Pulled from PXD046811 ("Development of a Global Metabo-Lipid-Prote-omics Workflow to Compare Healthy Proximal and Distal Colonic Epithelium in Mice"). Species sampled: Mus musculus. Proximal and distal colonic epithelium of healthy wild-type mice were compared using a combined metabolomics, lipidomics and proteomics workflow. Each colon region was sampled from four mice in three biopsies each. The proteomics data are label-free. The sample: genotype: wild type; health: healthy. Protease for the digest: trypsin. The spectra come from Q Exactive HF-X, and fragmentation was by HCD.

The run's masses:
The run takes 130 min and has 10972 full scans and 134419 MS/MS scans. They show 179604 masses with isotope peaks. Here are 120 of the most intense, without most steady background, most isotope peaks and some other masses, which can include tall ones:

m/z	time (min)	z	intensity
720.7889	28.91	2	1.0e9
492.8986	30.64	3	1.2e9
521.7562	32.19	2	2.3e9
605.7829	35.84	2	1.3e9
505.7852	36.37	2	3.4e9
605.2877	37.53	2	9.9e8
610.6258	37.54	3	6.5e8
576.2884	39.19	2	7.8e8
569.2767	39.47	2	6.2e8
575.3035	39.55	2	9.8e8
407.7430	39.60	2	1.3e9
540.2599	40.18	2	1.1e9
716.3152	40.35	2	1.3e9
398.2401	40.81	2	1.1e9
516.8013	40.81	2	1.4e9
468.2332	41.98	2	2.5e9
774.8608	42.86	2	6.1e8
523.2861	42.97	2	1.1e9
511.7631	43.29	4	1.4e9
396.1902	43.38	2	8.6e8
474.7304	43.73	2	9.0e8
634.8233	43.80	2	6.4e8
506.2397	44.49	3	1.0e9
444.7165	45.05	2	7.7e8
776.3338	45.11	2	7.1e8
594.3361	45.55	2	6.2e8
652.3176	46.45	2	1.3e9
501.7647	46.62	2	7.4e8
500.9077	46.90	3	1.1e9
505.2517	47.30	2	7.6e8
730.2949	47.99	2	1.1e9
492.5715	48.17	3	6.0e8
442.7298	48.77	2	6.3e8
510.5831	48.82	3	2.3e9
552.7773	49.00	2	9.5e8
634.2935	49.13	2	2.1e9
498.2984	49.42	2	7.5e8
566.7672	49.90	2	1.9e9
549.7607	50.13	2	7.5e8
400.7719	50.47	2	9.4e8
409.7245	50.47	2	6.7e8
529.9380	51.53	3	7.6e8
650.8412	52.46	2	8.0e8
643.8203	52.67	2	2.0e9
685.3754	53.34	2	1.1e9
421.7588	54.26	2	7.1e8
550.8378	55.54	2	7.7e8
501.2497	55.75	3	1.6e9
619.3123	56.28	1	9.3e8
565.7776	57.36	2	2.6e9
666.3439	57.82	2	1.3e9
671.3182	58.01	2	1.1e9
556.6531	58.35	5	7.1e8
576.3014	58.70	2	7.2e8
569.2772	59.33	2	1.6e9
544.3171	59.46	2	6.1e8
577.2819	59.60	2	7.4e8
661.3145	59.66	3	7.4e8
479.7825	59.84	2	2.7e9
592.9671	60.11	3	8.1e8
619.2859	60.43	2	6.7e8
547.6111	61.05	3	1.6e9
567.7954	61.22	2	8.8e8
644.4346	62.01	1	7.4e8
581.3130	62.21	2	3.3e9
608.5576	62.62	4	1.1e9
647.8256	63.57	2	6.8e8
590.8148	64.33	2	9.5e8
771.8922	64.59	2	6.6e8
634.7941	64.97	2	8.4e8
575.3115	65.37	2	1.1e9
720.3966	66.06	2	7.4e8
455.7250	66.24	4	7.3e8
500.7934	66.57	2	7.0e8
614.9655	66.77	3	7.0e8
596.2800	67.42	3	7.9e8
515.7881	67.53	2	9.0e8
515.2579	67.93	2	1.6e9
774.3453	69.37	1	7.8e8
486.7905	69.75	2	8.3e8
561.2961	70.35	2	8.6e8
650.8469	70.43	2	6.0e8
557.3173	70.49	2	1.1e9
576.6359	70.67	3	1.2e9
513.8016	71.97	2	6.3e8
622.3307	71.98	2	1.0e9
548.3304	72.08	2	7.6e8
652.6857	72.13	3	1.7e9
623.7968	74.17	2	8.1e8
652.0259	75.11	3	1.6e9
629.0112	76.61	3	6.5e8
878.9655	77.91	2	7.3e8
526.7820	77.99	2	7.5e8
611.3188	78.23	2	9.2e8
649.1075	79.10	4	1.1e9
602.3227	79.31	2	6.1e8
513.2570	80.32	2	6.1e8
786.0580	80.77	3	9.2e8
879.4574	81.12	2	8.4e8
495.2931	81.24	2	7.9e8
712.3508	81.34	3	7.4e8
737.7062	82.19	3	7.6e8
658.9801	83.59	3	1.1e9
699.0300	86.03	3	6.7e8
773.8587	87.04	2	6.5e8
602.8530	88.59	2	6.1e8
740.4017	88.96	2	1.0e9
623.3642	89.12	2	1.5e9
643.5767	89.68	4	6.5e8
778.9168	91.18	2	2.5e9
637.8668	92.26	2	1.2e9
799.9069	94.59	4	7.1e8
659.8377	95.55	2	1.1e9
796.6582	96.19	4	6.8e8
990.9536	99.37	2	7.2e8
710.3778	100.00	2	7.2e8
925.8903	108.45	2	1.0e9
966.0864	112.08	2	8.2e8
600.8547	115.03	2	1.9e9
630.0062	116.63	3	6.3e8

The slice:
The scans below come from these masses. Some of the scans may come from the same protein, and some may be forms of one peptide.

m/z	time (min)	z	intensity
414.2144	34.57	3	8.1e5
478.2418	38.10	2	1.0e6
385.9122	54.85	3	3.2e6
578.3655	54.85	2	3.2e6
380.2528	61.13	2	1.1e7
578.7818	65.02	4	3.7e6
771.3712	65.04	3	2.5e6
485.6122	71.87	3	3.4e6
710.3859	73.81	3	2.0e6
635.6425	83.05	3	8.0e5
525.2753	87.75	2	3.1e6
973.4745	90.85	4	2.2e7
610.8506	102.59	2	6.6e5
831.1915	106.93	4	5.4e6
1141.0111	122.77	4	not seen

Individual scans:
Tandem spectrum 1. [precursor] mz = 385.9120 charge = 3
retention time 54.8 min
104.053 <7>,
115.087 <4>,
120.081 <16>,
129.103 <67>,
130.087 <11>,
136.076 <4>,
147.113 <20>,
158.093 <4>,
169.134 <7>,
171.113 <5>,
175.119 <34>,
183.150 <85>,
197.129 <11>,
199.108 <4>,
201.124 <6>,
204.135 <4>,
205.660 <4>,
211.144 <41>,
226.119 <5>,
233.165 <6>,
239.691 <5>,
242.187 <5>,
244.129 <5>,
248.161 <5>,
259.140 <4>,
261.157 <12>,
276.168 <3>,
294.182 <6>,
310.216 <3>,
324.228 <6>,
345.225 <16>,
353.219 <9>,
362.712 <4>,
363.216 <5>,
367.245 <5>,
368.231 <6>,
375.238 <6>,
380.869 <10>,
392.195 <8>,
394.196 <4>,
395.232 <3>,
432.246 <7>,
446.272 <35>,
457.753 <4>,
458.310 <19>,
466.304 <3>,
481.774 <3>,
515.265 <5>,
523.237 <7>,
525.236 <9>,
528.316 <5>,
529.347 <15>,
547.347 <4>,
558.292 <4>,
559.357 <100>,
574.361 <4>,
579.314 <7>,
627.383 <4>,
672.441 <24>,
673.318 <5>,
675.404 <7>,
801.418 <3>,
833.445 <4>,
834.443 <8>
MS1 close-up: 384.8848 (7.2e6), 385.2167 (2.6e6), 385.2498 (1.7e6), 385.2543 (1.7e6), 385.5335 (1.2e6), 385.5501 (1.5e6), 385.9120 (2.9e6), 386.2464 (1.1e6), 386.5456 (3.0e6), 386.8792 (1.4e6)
Hits:
#1 LKASQVAIGIR [0.90]
Ions assigned: [(175.119, "y1"), (345.225, "y3"), (458.310, "y4"), (529.347, "y5"), (242.187, "b2"), (528.316, "b5"), (627.383, "b6"), (158.093, "y1-NH3")]
Probable co-eluting peptide: KDLKDYFTK, charge 3, m/z 386.55; its peaks: y1 147.113, b2 244.129, y2 248.161, y3 395.232, y4 558.292, y5 673.318, y6 801.418

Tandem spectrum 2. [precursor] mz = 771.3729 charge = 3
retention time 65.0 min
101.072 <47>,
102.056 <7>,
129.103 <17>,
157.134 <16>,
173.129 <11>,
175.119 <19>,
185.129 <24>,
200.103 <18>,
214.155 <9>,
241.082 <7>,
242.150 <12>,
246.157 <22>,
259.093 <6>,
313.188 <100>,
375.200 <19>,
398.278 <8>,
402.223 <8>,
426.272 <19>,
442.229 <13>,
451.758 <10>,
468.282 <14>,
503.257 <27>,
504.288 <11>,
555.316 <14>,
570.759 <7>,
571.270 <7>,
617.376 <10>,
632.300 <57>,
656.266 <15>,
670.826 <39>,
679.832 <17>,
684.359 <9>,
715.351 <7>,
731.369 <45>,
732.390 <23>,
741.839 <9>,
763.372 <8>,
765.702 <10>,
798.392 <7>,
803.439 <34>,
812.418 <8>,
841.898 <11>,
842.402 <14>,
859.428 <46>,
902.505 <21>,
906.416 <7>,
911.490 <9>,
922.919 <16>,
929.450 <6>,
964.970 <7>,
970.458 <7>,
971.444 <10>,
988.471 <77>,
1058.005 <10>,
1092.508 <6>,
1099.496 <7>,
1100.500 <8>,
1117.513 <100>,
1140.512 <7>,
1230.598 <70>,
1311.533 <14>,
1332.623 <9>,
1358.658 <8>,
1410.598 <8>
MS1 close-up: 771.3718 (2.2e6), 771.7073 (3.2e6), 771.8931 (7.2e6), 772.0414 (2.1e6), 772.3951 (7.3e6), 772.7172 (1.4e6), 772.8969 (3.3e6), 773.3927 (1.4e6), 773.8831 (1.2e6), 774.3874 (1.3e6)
Hits:
#1 KPELPDGDNDDDVVADISNRK [0.90]
Ions assigned: [(504.288, "y4"), (617.376, "y5"), (803.439, "y7"), (402.223, "y7(2+)"), (902.505, "y8"), (451.758, "y8(2+)"), (922.919, "y17(2+)"), (1092.508, "y20(2+)"), (468.282, "b4"), (1311.533, "b12"), (656.266, "b12(2+)"), (1410.598, "b13"), (129.103, "y1-H2O"), (970.458, "y18-H2O(2+)"), (765.702, "precursor-NH3(3+)"), (102.056, "imm E")]
Probable co-eluting peptide: IAQLEEQVEQEAR, charge 2, m/z 771.89; its peaks: y1 175.119, b2 185.129, y2 246.157, b3 313.188, y3 375.200, b4 426.272, y4 503.257, b5 555.316, y5 632.300, b6 684.359, y6 731.369, b7 812.418, y7 859.428, b8 911.490, y8 988.471, y9 1117.513, y10 1230.598, y11 1358.658

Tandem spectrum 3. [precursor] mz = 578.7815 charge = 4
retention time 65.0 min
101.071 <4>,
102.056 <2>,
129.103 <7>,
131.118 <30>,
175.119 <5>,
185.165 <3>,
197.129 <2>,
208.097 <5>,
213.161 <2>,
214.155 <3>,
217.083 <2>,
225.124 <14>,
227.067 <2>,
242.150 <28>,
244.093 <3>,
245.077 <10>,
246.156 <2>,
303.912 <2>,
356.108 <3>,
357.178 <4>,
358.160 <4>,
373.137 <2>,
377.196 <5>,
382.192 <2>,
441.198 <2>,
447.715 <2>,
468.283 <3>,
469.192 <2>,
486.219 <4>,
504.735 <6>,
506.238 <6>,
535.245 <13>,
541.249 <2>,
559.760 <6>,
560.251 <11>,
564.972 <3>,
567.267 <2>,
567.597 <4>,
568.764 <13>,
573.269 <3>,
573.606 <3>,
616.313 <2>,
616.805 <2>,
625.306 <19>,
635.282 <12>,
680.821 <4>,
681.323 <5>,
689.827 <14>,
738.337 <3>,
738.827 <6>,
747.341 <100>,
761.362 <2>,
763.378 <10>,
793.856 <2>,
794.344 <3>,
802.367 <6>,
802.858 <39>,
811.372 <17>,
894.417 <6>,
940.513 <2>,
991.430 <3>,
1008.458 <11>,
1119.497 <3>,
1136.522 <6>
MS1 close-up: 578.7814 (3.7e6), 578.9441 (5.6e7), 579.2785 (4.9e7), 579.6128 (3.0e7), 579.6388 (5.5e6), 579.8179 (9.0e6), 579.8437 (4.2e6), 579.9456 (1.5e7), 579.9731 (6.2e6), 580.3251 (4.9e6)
Hits:
#1 KPELPDGDNDDDVVADISNRK [0.60]
#2 other [0.40]
Ions assigned: [(616.313, "y11(2+)"), (468.283, "b4"), (541.249, "b10(2+)"), (129.103, "y1-H2O"), (102.056, "imm E")]
Probable co-eluting peptide: LQDEIQNMKEEMAR, charge 3, m/z 578.94; its peaks: y1 175.119, b2 242.150, y2 246.156, b3 357.178, y3 377.196, b4 486.219, y4 506.238, y5 635.282, y6 763.378, y7 894.417, y8 1008.458, y9 1136.522

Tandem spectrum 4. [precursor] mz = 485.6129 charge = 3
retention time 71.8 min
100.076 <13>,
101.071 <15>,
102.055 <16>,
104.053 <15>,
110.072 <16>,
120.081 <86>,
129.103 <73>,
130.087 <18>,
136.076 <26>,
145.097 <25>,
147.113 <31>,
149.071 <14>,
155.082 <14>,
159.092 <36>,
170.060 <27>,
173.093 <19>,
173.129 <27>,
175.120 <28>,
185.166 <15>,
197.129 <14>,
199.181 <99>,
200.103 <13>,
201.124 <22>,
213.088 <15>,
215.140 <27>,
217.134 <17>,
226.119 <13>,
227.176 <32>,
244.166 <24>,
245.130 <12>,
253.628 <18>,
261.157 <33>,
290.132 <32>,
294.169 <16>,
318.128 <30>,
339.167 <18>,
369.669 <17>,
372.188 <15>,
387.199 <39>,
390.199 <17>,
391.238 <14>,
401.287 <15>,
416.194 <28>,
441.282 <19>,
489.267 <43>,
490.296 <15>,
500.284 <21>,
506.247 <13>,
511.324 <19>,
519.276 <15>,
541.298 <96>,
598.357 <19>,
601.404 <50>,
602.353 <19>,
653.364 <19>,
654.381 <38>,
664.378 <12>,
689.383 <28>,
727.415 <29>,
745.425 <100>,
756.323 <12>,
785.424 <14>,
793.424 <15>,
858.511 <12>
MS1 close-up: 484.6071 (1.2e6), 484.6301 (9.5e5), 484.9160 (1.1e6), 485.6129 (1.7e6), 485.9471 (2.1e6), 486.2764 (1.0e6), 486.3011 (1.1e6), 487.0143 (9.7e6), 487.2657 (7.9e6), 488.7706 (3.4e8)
Hits:
#1 AQKLPDLSLVENK [0.90]
Ions assigned: [(147.113, "y1"), (261.157, "y2"), (390.199, "y3"), (489.267, "y4"), (602.353, "y5"), (689.383, "y6"), (200.103, "b2"), (441.282, "b4"), (653.364, "b6"), (129.103, "y1-H2O"), (130.087, "y1-NH3"), (372.188, "y3-H2O"), (101.071, "imm Q"), (102.055, "imm E")]
Probable co-eluting peptide: IIFSPVAPK, charge 2, m/z 486.30; its peaks: b2 227.176, y2 244.166, y5 511.324, y6 598.357, y7 745.425, y8 858.511

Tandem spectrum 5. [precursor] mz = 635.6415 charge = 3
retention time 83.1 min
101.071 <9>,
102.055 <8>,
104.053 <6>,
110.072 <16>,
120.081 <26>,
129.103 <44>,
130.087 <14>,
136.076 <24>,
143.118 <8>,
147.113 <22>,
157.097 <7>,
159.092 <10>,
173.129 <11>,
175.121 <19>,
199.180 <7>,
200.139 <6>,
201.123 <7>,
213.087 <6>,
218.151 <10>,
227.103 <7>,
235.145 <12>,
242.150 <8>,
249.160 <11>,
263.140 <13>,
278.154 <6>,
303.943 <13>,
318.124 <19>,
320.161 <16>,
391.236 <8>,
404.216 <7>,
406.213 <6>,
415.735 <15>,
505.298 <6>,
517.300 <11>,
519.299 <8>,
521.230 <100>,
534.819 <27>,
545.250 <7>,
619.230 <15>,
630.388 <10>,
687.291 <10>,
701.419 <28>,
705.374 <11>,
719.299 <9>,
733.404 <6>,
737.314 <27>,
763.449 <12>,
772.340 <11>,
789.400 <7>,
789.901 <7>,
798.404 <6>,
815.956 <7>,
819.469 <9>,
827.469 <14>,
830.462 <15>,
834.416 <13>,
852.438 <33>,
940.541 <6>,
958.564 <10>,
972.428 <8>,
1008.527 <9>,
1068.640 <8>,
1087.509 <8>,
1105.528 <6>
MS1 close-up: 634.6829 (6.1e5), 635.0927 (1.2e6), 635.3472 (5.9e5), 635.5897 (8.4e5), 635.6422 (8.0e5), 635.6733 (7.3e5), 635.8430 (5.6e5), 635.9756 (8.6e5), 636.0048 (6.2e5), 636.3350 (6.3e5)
Hits:
#1 KEGEENIDGVEWLQMK [0.90]
Ions assigned: [(147.113, "y1"), (278.154, "y2"), (406.213, "y3"), (519.299, "y4"), (705.374, "y5"), (834.416, "y6"), (1105.528, "y9"), (687.291, "b6"), (972.428, "b9"), (129.103, "y1-H2O"), (130.087, "y1-NH3"), (1087.509, "y9-H2O"), (101.071, "imm Q"), (102.055, "imm E"), (104.053, "imm M"), (159.092, "imm W")]

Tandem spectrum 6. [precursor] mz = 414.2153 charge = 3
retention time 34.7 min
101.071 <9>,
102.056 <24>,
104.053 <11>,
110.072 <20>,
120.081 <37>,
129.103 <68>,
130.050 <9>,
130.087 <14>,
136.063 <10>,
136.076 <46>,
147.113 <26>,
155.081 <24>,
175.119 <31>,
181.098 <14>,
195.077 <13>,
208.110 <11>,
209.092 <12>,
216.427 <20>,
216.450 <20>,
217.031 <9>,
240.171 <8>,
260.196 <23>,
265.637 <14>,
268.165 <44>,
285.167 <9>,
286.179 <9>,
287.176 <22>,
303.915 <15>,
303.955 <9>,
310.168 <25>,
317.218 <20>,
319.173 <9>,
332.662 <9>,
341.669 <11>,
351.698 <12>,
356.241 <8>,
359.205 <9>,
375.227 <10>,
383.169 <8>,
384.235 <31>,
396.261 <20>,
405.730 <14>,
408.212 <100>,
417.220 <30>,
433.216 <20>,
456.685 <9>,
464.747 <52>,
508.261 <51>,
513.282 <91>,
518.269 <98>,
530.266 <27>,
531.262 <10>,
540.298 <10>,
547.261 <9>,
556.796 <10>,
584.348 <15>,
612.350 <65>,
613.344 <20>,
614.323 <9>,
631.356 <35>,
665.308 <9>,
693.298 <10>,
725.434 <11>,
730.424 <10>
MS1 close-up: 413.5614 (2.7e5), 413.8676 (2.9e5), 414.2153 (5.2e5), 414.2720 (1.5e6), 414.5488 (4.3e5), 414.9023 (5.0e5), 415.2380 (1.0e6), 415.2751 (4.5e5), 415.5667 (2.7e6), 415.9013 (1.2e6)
Hits:
#1 QPSPEELRER [0.99]
Ions assigned: [(175.119, "y1"), (287.176, "y4(2+)"), (351.698, "y5(2+)"), (464.747, "y7(2+)"), (310.168, "y7(3+)"), (508.261, "y8(2+)"), (208.110, "b2-H2O"), (209.092, "b2-NH3"), (101.071, "a1"), (408.212, "precursor-H2O(3+)"), (102.056, "imm E")]
Probable co-eluting peptide: RQVEVLTNQR, charge 3, m/z 414.90; its peaks: b2 285.167, b3 384.235, y3 417.220, b4 513.282, y4 518.269, b5 612.350, y5 631.356, b6 725.434, y6 730.424

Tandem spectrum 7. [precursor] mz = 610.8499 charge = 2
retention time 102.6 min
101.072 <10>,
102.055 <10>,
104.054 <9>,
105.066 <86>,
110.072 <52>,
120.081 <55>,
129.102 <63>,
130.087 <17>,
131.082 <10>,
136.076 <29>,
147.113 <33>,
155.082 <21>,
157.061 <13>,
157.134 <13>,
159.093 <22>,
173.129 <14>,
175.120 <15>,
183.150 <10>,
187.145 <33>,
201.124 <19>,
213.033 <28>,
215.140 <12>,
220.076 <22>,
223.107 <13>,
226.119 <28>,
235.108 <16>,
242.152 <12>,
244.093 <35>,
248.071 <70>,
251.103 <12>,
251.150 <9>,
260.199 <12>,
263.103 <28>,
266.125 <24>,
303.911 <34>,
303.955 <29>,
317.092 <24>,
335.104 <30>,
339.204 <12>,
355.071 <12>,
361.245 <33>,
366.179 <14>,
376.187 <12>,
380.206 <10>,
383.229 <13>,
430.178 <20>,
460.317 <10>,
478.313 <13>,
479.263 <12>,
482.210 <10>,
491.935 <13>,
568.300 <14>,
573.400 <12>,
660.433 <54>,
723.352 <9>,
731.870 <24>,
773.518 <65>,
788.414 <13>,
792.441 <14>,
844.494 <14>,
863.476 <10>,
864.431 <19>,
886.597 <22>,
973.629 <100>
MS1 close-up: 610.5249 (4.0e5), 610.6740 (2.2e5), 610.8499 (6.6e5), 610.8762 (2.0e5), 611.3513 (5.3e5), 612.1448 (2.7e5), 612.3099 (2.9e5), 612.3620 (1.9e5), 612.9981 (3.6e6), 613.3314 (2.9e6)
Hits:
#1 SC(cam)SLLSLVTIK [0.99]
Ions assigned: [(147.113, "y1"), (260.199, "y2"), (361.245, "y3"), (460.317, "y4"), (573.400, "y5"), (660.433, "y6"), (773.518, "y7"), (886.597, "y8"), (973.629, "y9"), (248.071, "b2"), (335.104, "b3"), (129.102, "y1-H2O"), (130.087, "y1-NH3"), (478.313, "y9-H2O(2+)"), (317.092, "b3-H2O"), (430.178, "b4-H2O"), (220.076, "a2")]

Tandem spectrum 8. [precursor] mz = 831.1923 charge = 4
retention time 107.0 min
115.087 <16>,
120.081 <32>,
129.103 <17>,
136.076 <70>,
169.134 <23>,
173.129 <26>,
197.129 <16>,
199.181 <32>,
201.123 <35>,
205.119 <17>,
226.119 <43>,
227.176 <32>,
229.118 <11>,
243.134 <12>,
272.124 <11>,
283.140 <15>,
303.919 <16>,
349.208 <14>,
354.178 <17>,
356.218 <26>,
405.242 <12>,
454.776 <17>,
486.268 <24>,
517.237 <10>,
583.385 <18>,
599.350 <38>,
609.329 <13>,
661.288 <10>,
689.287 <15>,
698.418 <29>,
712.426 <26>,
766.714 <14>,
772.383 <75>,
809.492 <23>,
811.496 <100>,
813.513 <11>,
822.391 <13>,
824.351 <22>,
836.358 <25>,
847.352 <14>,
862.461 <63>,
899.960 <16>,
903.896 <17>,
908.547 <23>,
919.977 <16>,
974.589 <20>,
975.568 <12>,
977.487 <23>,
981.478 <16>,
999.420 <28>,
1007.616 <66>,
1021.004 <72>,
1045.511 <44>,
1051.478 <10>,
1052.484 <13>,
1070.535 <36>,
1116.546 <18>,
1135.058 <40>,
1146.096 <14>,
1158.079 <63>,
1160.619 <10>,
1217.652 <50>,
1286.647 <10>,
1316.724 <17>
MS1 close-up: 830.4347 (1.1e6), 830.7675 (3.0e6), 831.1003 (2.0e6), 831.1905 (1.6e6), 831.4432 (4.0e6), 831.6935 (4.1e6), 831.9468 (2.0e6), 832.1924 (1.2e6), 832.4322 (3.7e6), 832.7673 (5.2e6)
Hits:
#1 VEKLELVPVPQGAYGDFYVGDAYLVLHTTK [0.99]
Ions assigned: [(349.208, "y3"), (486.268, "y4"), (698.418, "y6"), (1160.619, "y10"), (1217.652, "y11"), (609.329, "y11(2+)"), (1316.724, "y12"), (899.960, "y16(2+)"), (981.478, "y17(2+)"), (1045.511, "y19(2+)"), (1158.079, "y21(2+)"), (772.383, "y21(3+)"), (229.118, "b2"), (599.350, "b5"), (712.426, "b6"), (811.496, "b7"), (908.547, "b8"), (454.776, "b8(2+)"), (1007.616, "b9"), (129.103, "y1-H2O"), (201.123, "a2"), (169.134, "int. VP-CO"), (197.129, "int. VP"), (226.119, "int. PQ"), (243.134, "int. LE"), (272.124, "int. VGD"), (283.140, "int. PQG"), (354.178, "int. PQGA"), (356.218, "int. LEL"), (517.237, "int. PQGAY"), (120.081, "imm F"), (136.076, "imm Y")]

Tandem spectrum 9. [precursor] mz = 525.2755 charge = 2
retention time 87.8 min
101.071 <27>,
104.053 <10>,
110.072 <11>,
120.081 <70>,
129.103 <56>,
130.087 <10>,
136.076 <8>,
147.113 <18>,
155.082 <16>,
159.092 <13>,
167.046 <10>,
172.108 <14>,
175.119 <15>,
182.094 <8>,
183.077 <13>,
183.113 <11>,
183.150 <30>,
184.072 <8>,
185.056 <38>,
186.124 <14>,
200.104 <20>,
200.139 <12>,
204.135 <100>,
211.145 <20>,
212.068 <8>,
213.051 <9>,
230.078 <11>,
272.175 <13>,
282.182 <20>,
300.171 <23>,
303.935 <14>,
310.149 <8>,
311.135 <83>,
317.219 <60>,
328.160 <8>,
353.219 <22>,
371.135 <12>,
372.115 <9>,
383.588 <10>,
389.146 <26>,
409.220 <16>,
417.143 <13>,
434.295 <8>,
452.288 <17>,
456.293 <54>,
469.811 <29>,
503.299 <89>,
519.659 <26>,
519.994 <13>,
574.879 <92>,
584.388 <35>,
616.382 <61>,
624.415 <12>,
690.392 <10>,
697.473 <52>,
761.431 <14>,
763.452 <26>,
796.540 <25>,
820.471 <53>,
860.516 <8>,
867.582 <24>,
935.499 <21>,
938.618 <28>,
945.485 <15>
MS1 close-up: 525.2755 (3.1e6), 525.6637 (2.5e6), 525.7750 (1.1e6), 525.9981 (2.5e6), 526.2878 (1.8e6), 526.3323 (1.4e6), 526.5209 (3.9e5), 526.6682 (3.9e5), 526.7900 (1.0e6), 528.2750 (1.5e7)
Hits:
#1 NN(deam)GFIWIGK [0.98]
Ions assigned: [(147.113, "y1"), (204.135, "y2"), (317.219, "y3"), (503.299, "y4"), (616.382, "y5"), (763.452, "y6"), (820.471, "y7"), (935.499, "y8"), (230.078, "b2"), (129.103, "y1-H2O"), (130.087, "y1-NH3"), (186.124, "y2-H2O"), (212.068, "b2-H2O"), (213.051, "b2-NH3"), (417.143, "b4-NH3"), (120.081, "imm F"), (159.092, "imm W")]

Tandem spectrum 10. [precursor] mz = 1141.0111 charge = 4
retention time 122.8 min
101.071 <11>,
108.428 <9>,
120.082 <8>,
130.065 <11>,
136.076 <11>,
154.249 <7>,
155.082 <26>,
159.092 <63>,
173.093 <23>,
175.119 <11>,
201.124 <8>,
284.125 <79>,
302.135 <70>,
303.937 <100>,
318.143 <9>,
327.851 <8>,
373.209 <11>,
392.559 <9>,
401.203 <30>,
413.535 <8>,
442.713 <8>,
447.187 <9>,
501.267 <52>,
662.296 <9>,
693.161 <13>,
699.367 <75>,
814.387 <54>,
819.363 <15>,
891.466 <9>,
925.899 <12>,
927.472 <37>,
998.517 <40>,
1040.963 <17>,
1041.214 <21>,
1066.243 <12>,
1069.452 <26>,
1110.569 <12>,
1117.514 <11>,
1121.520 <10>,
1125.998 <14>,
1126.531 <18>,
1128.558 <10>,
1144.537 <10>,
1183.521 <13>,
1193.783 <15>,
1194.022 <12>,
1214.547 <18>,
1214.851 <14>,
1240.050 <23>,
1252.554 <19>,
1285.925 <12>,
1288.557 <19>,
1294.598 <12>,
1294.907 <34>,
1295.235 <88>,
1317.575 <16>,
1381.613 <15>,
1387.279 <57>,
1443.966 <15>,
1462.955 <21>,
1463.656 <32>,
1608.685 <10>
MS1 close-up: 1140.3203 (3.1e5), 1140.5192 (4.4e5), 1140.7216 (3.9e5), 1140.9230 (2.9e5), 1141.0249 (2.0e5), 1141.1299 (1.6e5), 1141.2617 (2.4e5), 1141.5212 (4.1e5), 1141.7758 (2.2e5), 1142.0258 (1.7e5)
Hits:
#1 ATEVPLSWESFN(deam)KGDC(cam)FIIDLGTEIYQWC(cam)GSSC(cam)NKYER [0.55]
#2 ATEVPLSWESFNKGDC(cam)FIIDLGTEIYQWC(cam)GSSC(cam)NKYER as its M+1 isotope [0.20]
#3 other [0.25]
The 1 Da shift has two readings: isotope or deamidation.
Ions assigned (top candidate): [(175.119, "y1"), (925.899, "y14(2+)"), (1069.452, "y17(2+)"), (1125.998, "y18(2+)"), (1183.521, "y19(2+)"), (1240.050, "y20(2+)"), (1288.557, "y31(3+)"), (1317.575, "y32(3+)"), (1463.656, "y36(3+)"), (173.093, "b2"), (302.135, "b3"), (401.203, "b4"), (155.082, "b2-H2O"), (284.125, "b3-H2O"), (373.209, "a4"), (101.071, "imm Q"), (120.082, "imm F"), (136.076, "imm Y"), (159.092, "imm W")]

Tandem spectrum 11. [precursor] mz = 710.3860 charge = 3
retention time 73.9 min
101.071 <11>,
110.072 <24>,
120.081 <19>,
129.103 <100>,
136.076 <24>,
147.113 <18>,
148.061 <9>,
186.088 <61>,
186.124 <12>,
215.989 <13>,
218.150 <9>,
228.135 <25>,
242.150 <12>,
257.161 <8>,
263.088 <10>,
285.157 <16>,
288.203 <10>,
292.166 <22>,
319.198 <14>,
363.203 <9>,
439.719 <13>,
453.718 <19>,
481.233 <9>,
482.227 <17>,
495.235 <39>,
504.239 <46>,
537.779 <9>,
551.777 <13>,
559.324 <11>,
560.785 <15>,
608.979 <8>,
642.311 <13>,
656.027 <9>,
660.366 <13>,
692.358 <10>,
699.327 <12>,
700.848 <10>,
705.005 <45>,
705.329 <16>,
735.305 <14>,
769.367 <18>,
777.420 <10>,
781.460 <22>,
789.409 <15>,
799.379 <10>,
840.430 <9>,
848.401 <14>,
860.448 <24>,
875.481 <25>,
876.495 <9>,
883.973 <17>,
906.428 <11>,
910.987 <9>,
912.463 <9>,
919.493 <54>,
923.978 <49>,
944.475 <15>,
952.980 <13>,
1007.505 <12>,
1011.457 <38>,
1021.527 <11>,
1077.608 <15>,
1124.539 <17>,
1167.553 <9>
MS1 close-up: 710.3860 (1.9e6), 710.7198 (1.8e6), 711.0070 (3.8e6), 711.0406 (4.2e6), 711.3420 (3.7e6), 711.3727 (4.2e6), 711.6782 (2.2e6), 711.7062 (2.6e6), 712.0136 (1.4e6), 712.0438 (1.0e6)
Hits:
#1 YKAGGVASGLNHVLTNDLTAK [0.90]
Ions assigned: [(147.113, "y1"), (218.150, "y2"), (319.198, "y3"), (875.481, "y8"), (777.420, "y15(2+)"), (883.973, "y18(2+)"), (919.493, "y19(2+)"), (656.027, "y20(3+)"), (292.166, "b2"), (363.203, "b3"), (129.103, "y1-H2O"), (910.987, "y19-NH3(2+)"), (840.430, "b17-H2O(2+)"), (228.135, "int. GVA"), (257.161, "int. KAG"), (110.072, "imm H"), (136.076, "imm Y")]
Probable co-eluting peptide: ANVPNKVIQC(cam)FAETGQVQK, charge 3, m/z 711.04; its peaks: b2 186.088, b3 285.157, y5 559.324, y6 660.366, y7 789.409, y8 860.448, y10 1167.553

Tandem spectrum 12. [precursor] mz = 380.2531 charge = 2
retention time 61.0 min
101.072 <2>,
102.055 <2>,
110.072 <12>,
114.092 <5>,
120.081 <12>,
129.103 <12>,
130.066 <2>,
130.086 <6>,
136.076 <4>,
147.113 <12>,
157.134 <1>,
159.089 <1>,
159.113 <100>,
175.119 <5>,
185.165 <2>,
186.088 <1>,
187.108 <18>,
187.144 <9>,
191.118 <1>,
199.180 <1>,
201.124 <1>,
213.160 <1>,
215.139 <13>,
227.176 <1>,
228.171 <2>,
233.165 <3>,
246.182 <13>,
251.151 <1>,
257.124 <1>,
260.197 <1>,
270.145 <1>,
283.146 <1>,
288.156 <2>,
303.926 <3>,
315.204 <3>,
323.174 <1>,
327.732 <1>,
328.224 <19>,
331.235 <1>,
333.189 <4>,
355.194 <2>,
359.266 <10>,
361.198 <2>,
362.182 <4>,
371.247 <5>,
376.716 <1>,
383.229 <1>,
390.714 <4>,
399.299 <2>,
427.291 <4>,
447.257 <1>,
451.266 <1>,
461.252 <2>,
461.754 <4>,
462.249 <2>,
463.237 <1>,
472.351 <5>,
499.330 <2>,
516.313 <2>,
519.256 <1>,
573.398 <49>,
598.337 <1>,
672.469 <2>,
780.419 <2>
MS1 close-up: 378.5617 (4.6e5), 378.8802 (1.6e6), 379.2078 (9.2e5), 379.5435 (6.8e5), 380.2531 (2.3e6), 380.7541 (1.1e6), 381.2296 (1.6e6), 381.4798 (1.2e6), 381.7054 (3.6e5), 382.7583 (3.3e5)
Hits:
#1 SVTLLVK [0.99]
Ions assigned: [(147.113, "y1"), (246.182, "y2"), (359.266, "y3"), (472.351, "y4"), (573.398, "y5"), (672.469, "y6"), (187.108, "b2"), (288.156, "b3"), (129.103, "y1-H2O"), (130.086, "y1-NH3"), (228.171, "y2-H2O"), (327.732, "y6-H2O(2+)"), (328.224, "y6-NH3(2+)"), (270.145, "b3-H2O"), (383.229, "b4-H2O"), (159.113, "a2"), (371.247, "precursor-H2O(2+)"), (185.165, "int. LV-CO"), (187.144, "int. TL-CO"), (199.180, "int. LL-CO"), (201.124, "int. VT"), (213.160, "int. LV"), (215.139, "int. TL"), (227.176, "int. LL"), (427.291, "int. VTLL")]

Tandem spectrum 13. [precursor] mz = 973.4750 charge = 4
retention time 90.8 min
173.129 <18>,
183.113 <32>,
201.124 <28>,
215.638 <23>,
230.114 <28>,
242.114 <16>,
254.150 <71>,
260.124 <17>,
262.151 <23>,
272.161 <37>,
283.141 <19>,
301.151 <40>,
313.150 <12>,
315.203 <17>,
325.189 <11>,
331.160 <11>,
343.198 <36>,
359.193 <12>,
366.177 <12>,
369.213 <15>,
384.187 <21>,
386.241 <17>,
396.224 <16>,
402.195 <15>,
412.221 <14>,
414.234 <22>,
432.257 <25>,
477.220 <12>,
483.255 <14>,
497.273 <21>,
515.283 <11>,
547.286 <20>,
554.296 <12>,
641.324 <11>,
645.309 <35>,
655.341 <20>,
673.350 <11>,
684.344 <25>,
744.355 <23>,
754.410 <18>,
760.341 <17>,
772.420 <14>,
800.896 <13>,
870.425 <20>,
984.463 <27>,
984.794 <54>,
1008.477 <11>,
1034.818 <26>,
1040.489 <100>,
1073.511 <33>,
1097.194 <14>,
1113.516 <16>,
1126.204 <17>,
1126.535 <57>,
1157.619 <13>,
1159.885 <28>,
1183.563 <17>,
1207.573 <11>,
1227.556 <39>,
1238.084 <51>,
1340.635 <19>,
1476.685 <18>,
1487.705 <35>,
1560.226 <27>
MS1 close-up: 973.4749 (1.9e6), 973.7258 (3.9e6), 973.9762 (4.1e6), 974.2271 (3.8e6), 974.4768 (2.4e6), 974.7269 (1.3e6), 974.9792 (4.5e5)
Hits:
#1 LSAAATSAVPAPNHQPEVFC(cam)NQIFINNEWHDAVSR [0.98]
Ions assigned: [(262.151, "y2"), (432.257, "y4"), (547.286, "y5"), (684.344, "y6"), (870.425, "y7"), (1113.516, "y9"), (1227.556, "y10"), (1340.635, "y11"), (1487.705, "y12"), (744.355, "y12(2+)"), (800.896, "y13(2+)"), (1238.084, "y20(2+)"), (984.463, "y24(3+)"), (1560.226, "y26(2+)"), (1040.489, "y26(3+)"), (1073.511, "y27(3+)"), (1097.194, "y28(3+)"), (1126.204, "y29(3+)"), (1159.885, "y30(3+)"), (1183.563, "y31(3+)"), (201.124, "b2"), (272.161, "b3"), (343.198, "b4"), (414.234, "b5"), (515.283, "b6"), (673.350, "b8"), (772.420, "b9"), (183.113, "b2-H2O"), (254.150, "b3-H2O"), (325.189, "b4-H2O"), (396.224, "b5-H2O"), (497.273, "b6-H2O"), (655.341, "b8-H2O"), (754.410, "b9-H2O"), (173.129, "a2"), (315.203, "a4"), (386.241, "a5"), (230.114, "int. SAA"), (242.114, "int. ATS-H2O"), (260.124, "int. ATS"), (283.141, "int. APN"), (301.151, "int. SAAA"), (331.160, "int. AATS"), (359.193, "int. TSAV"), (477.220, "int. PNHQ"), (645.309, "int. PAPNHQ"), (984.794, "y24(3+)+i"), (1126.535, "y29(3+)+i")]

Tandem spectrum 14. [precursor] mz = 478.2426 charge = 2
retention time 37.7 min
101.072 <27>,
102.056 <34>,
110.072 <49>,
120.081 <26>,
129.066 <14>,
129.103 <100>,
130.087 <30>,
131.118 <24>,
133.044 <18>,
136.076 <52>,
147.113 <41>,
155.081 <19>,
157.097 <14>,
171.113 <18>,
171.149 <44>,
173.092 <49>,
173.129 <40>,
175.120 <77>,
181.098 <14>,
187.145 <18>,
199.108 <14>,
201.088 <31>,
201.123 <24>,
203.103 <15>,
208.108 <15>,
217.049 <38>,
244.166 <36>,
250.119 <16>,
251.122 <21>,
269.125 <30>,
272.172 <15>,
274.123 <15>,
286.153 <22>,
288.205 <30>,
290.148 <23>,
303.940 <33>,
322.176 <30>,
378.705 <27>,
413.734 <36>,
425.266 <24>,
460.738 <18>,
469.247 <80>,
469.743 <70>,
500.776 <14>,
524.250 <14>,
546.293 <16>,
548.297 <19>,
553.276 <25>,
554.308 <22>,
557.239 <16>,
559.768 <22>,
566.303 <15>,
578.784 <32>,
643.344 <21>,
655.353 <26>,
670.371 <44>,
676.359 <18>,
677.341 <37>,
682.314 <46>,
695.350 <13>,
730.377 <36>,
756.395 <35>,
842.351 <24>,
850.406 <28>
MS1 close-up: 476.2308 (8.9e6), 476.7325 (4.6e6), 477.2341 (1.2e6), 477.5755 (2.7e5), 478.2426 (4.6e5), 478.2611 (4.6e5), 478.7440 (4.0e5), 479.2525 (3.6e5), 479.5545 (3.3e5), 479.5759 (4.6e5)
Hits:
#1 QPSPEELR [0.90]
Ions assigned: [(175.120, "y1"), (288.205, "y2"), (546.293, "y4"), (643.344, "y5"), (322.176, "y5(2+)"), (730.377, "y6"), (208.108, "b2-H2O"), (101.072, "a1"), (469.247, "precursor-H2O(2+)"), (102.056, "imm E")]

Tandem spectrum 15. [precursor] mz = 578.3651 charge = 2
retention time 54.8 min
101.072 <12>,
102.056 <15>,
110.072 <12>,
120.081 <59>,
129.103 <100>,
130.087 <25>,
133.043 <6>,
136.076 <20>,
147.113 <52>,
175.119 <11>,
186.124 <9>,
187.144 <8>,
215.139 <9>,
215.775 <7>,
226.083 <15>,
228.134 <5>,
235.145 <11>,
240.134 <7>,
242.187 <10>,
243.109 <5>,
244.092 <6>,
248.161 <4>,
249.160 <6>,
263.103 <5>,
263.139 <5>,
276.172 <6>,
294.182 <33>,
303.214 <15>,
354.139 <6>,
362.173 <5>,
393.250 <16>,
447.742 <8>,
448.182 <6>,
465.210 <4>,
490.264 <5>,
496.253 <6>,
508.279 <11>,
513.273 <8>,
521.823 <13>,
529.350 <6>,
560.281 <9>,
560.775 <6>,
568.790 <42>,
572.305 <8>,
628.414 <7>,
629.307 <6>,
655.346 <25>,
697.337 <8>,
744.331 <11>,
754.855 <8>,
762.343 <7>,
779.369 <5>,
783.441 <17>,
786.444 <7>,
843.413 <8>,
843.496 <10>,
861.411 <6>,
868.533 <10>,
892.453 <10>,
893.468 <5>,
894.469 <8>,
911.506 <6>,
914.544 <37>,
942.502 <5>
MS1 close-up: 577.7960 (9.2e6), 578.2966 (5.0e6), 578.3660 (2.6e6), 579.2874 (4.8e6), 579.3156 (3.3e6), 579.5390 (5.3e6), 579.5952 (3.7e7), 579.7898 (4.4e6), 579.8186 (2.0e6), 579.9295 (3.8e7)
Same neutral mass as scan 1, in a different charge state and at about the same time. The peaks in common include that scan's b2, y1 and y5.
Hits:
#1 LKASQVAIGIR [0.90]
Ions assigned: [(175.119, "y1"), (529.350, "y5"), (628.414, "y6"), (914.544, "y9"), (521.823, "y10(2+)"), (242.187, "b2"), (868.533, "b9"), (101.072, "imm Q")]
Probable co-eluting peptide: ENQKFDVFK, charge 2, m/z 577.80; its peaks: y1 147.113, b2 244.092, y2 294.182, y3 393.250, y4 508.279, y5 655.346, b6 762.343, y6 783.441, b7 861.411, y7 911.506

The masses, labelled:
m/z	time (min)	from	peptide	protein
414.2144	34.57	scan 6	QPSPEELRER	Prrc2c
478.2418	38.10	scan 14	QPSPEELR	Prrc2c
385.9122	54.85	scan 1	LKASQVAIGIR	Scin
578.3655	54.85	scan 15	LKASQVAIGIR	Scin
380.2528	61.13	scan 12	SVTLLVK	Cct6a (or a close relative)
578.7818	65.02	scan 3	KPELPDGDNDDDVVADISNRK (uncertain)	Scin, if the peptide is right
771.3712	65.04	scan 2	KPELPDGDNDDDVVADISNRK	Scin
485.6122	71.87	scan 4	AQKLPDLSLVENK	Prrc2c
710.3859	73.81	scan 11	YKAGGVASGLNHVLTNDLTAK	Scin
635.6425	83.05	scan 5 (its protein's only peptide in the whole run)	KEGEENIDGVEWLQMK	Gtf3c6 (rests on one peptide)
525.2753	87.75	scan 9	NN(deam)GFIWIGK	Scin
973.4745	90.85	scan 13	LSAAATSAVPAPNHQPEVFC(cam)NQIFINNEWHDAVSR	Aldh2
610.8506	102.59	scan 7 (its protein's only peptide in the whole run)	SC(cam)SLLSLVTIK	Lrsam1 (rests on one peptide)
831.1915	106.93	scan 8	VEKLELVPVPQGAYGDFYVGDAYLVLHTTK	Scin
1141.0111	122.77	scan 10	ATEVPLSWESFN(deam)KGDC(cam)FIIDLGTEIYQWC(cam)GSSC(cam)NKYER (uncertain)	Scin, if the peptide is right

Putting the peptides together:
- Scans 1, 2, 8, 9, 11 and 15: 5 peptides of Scinderin (Scin, Q60604). These scans cover residues 24-53, 117-137, 188-198, 227-247 and 548-556 of its 715 residues. Scans 3 and 10 may belong here too.
- Scans 4, 6 and 14: 3 peptides of Protein PRRC2C (Prrc2c, Q3TLH4). These scans cover residues 499-508 and 2050-2062 of its 2846 residues.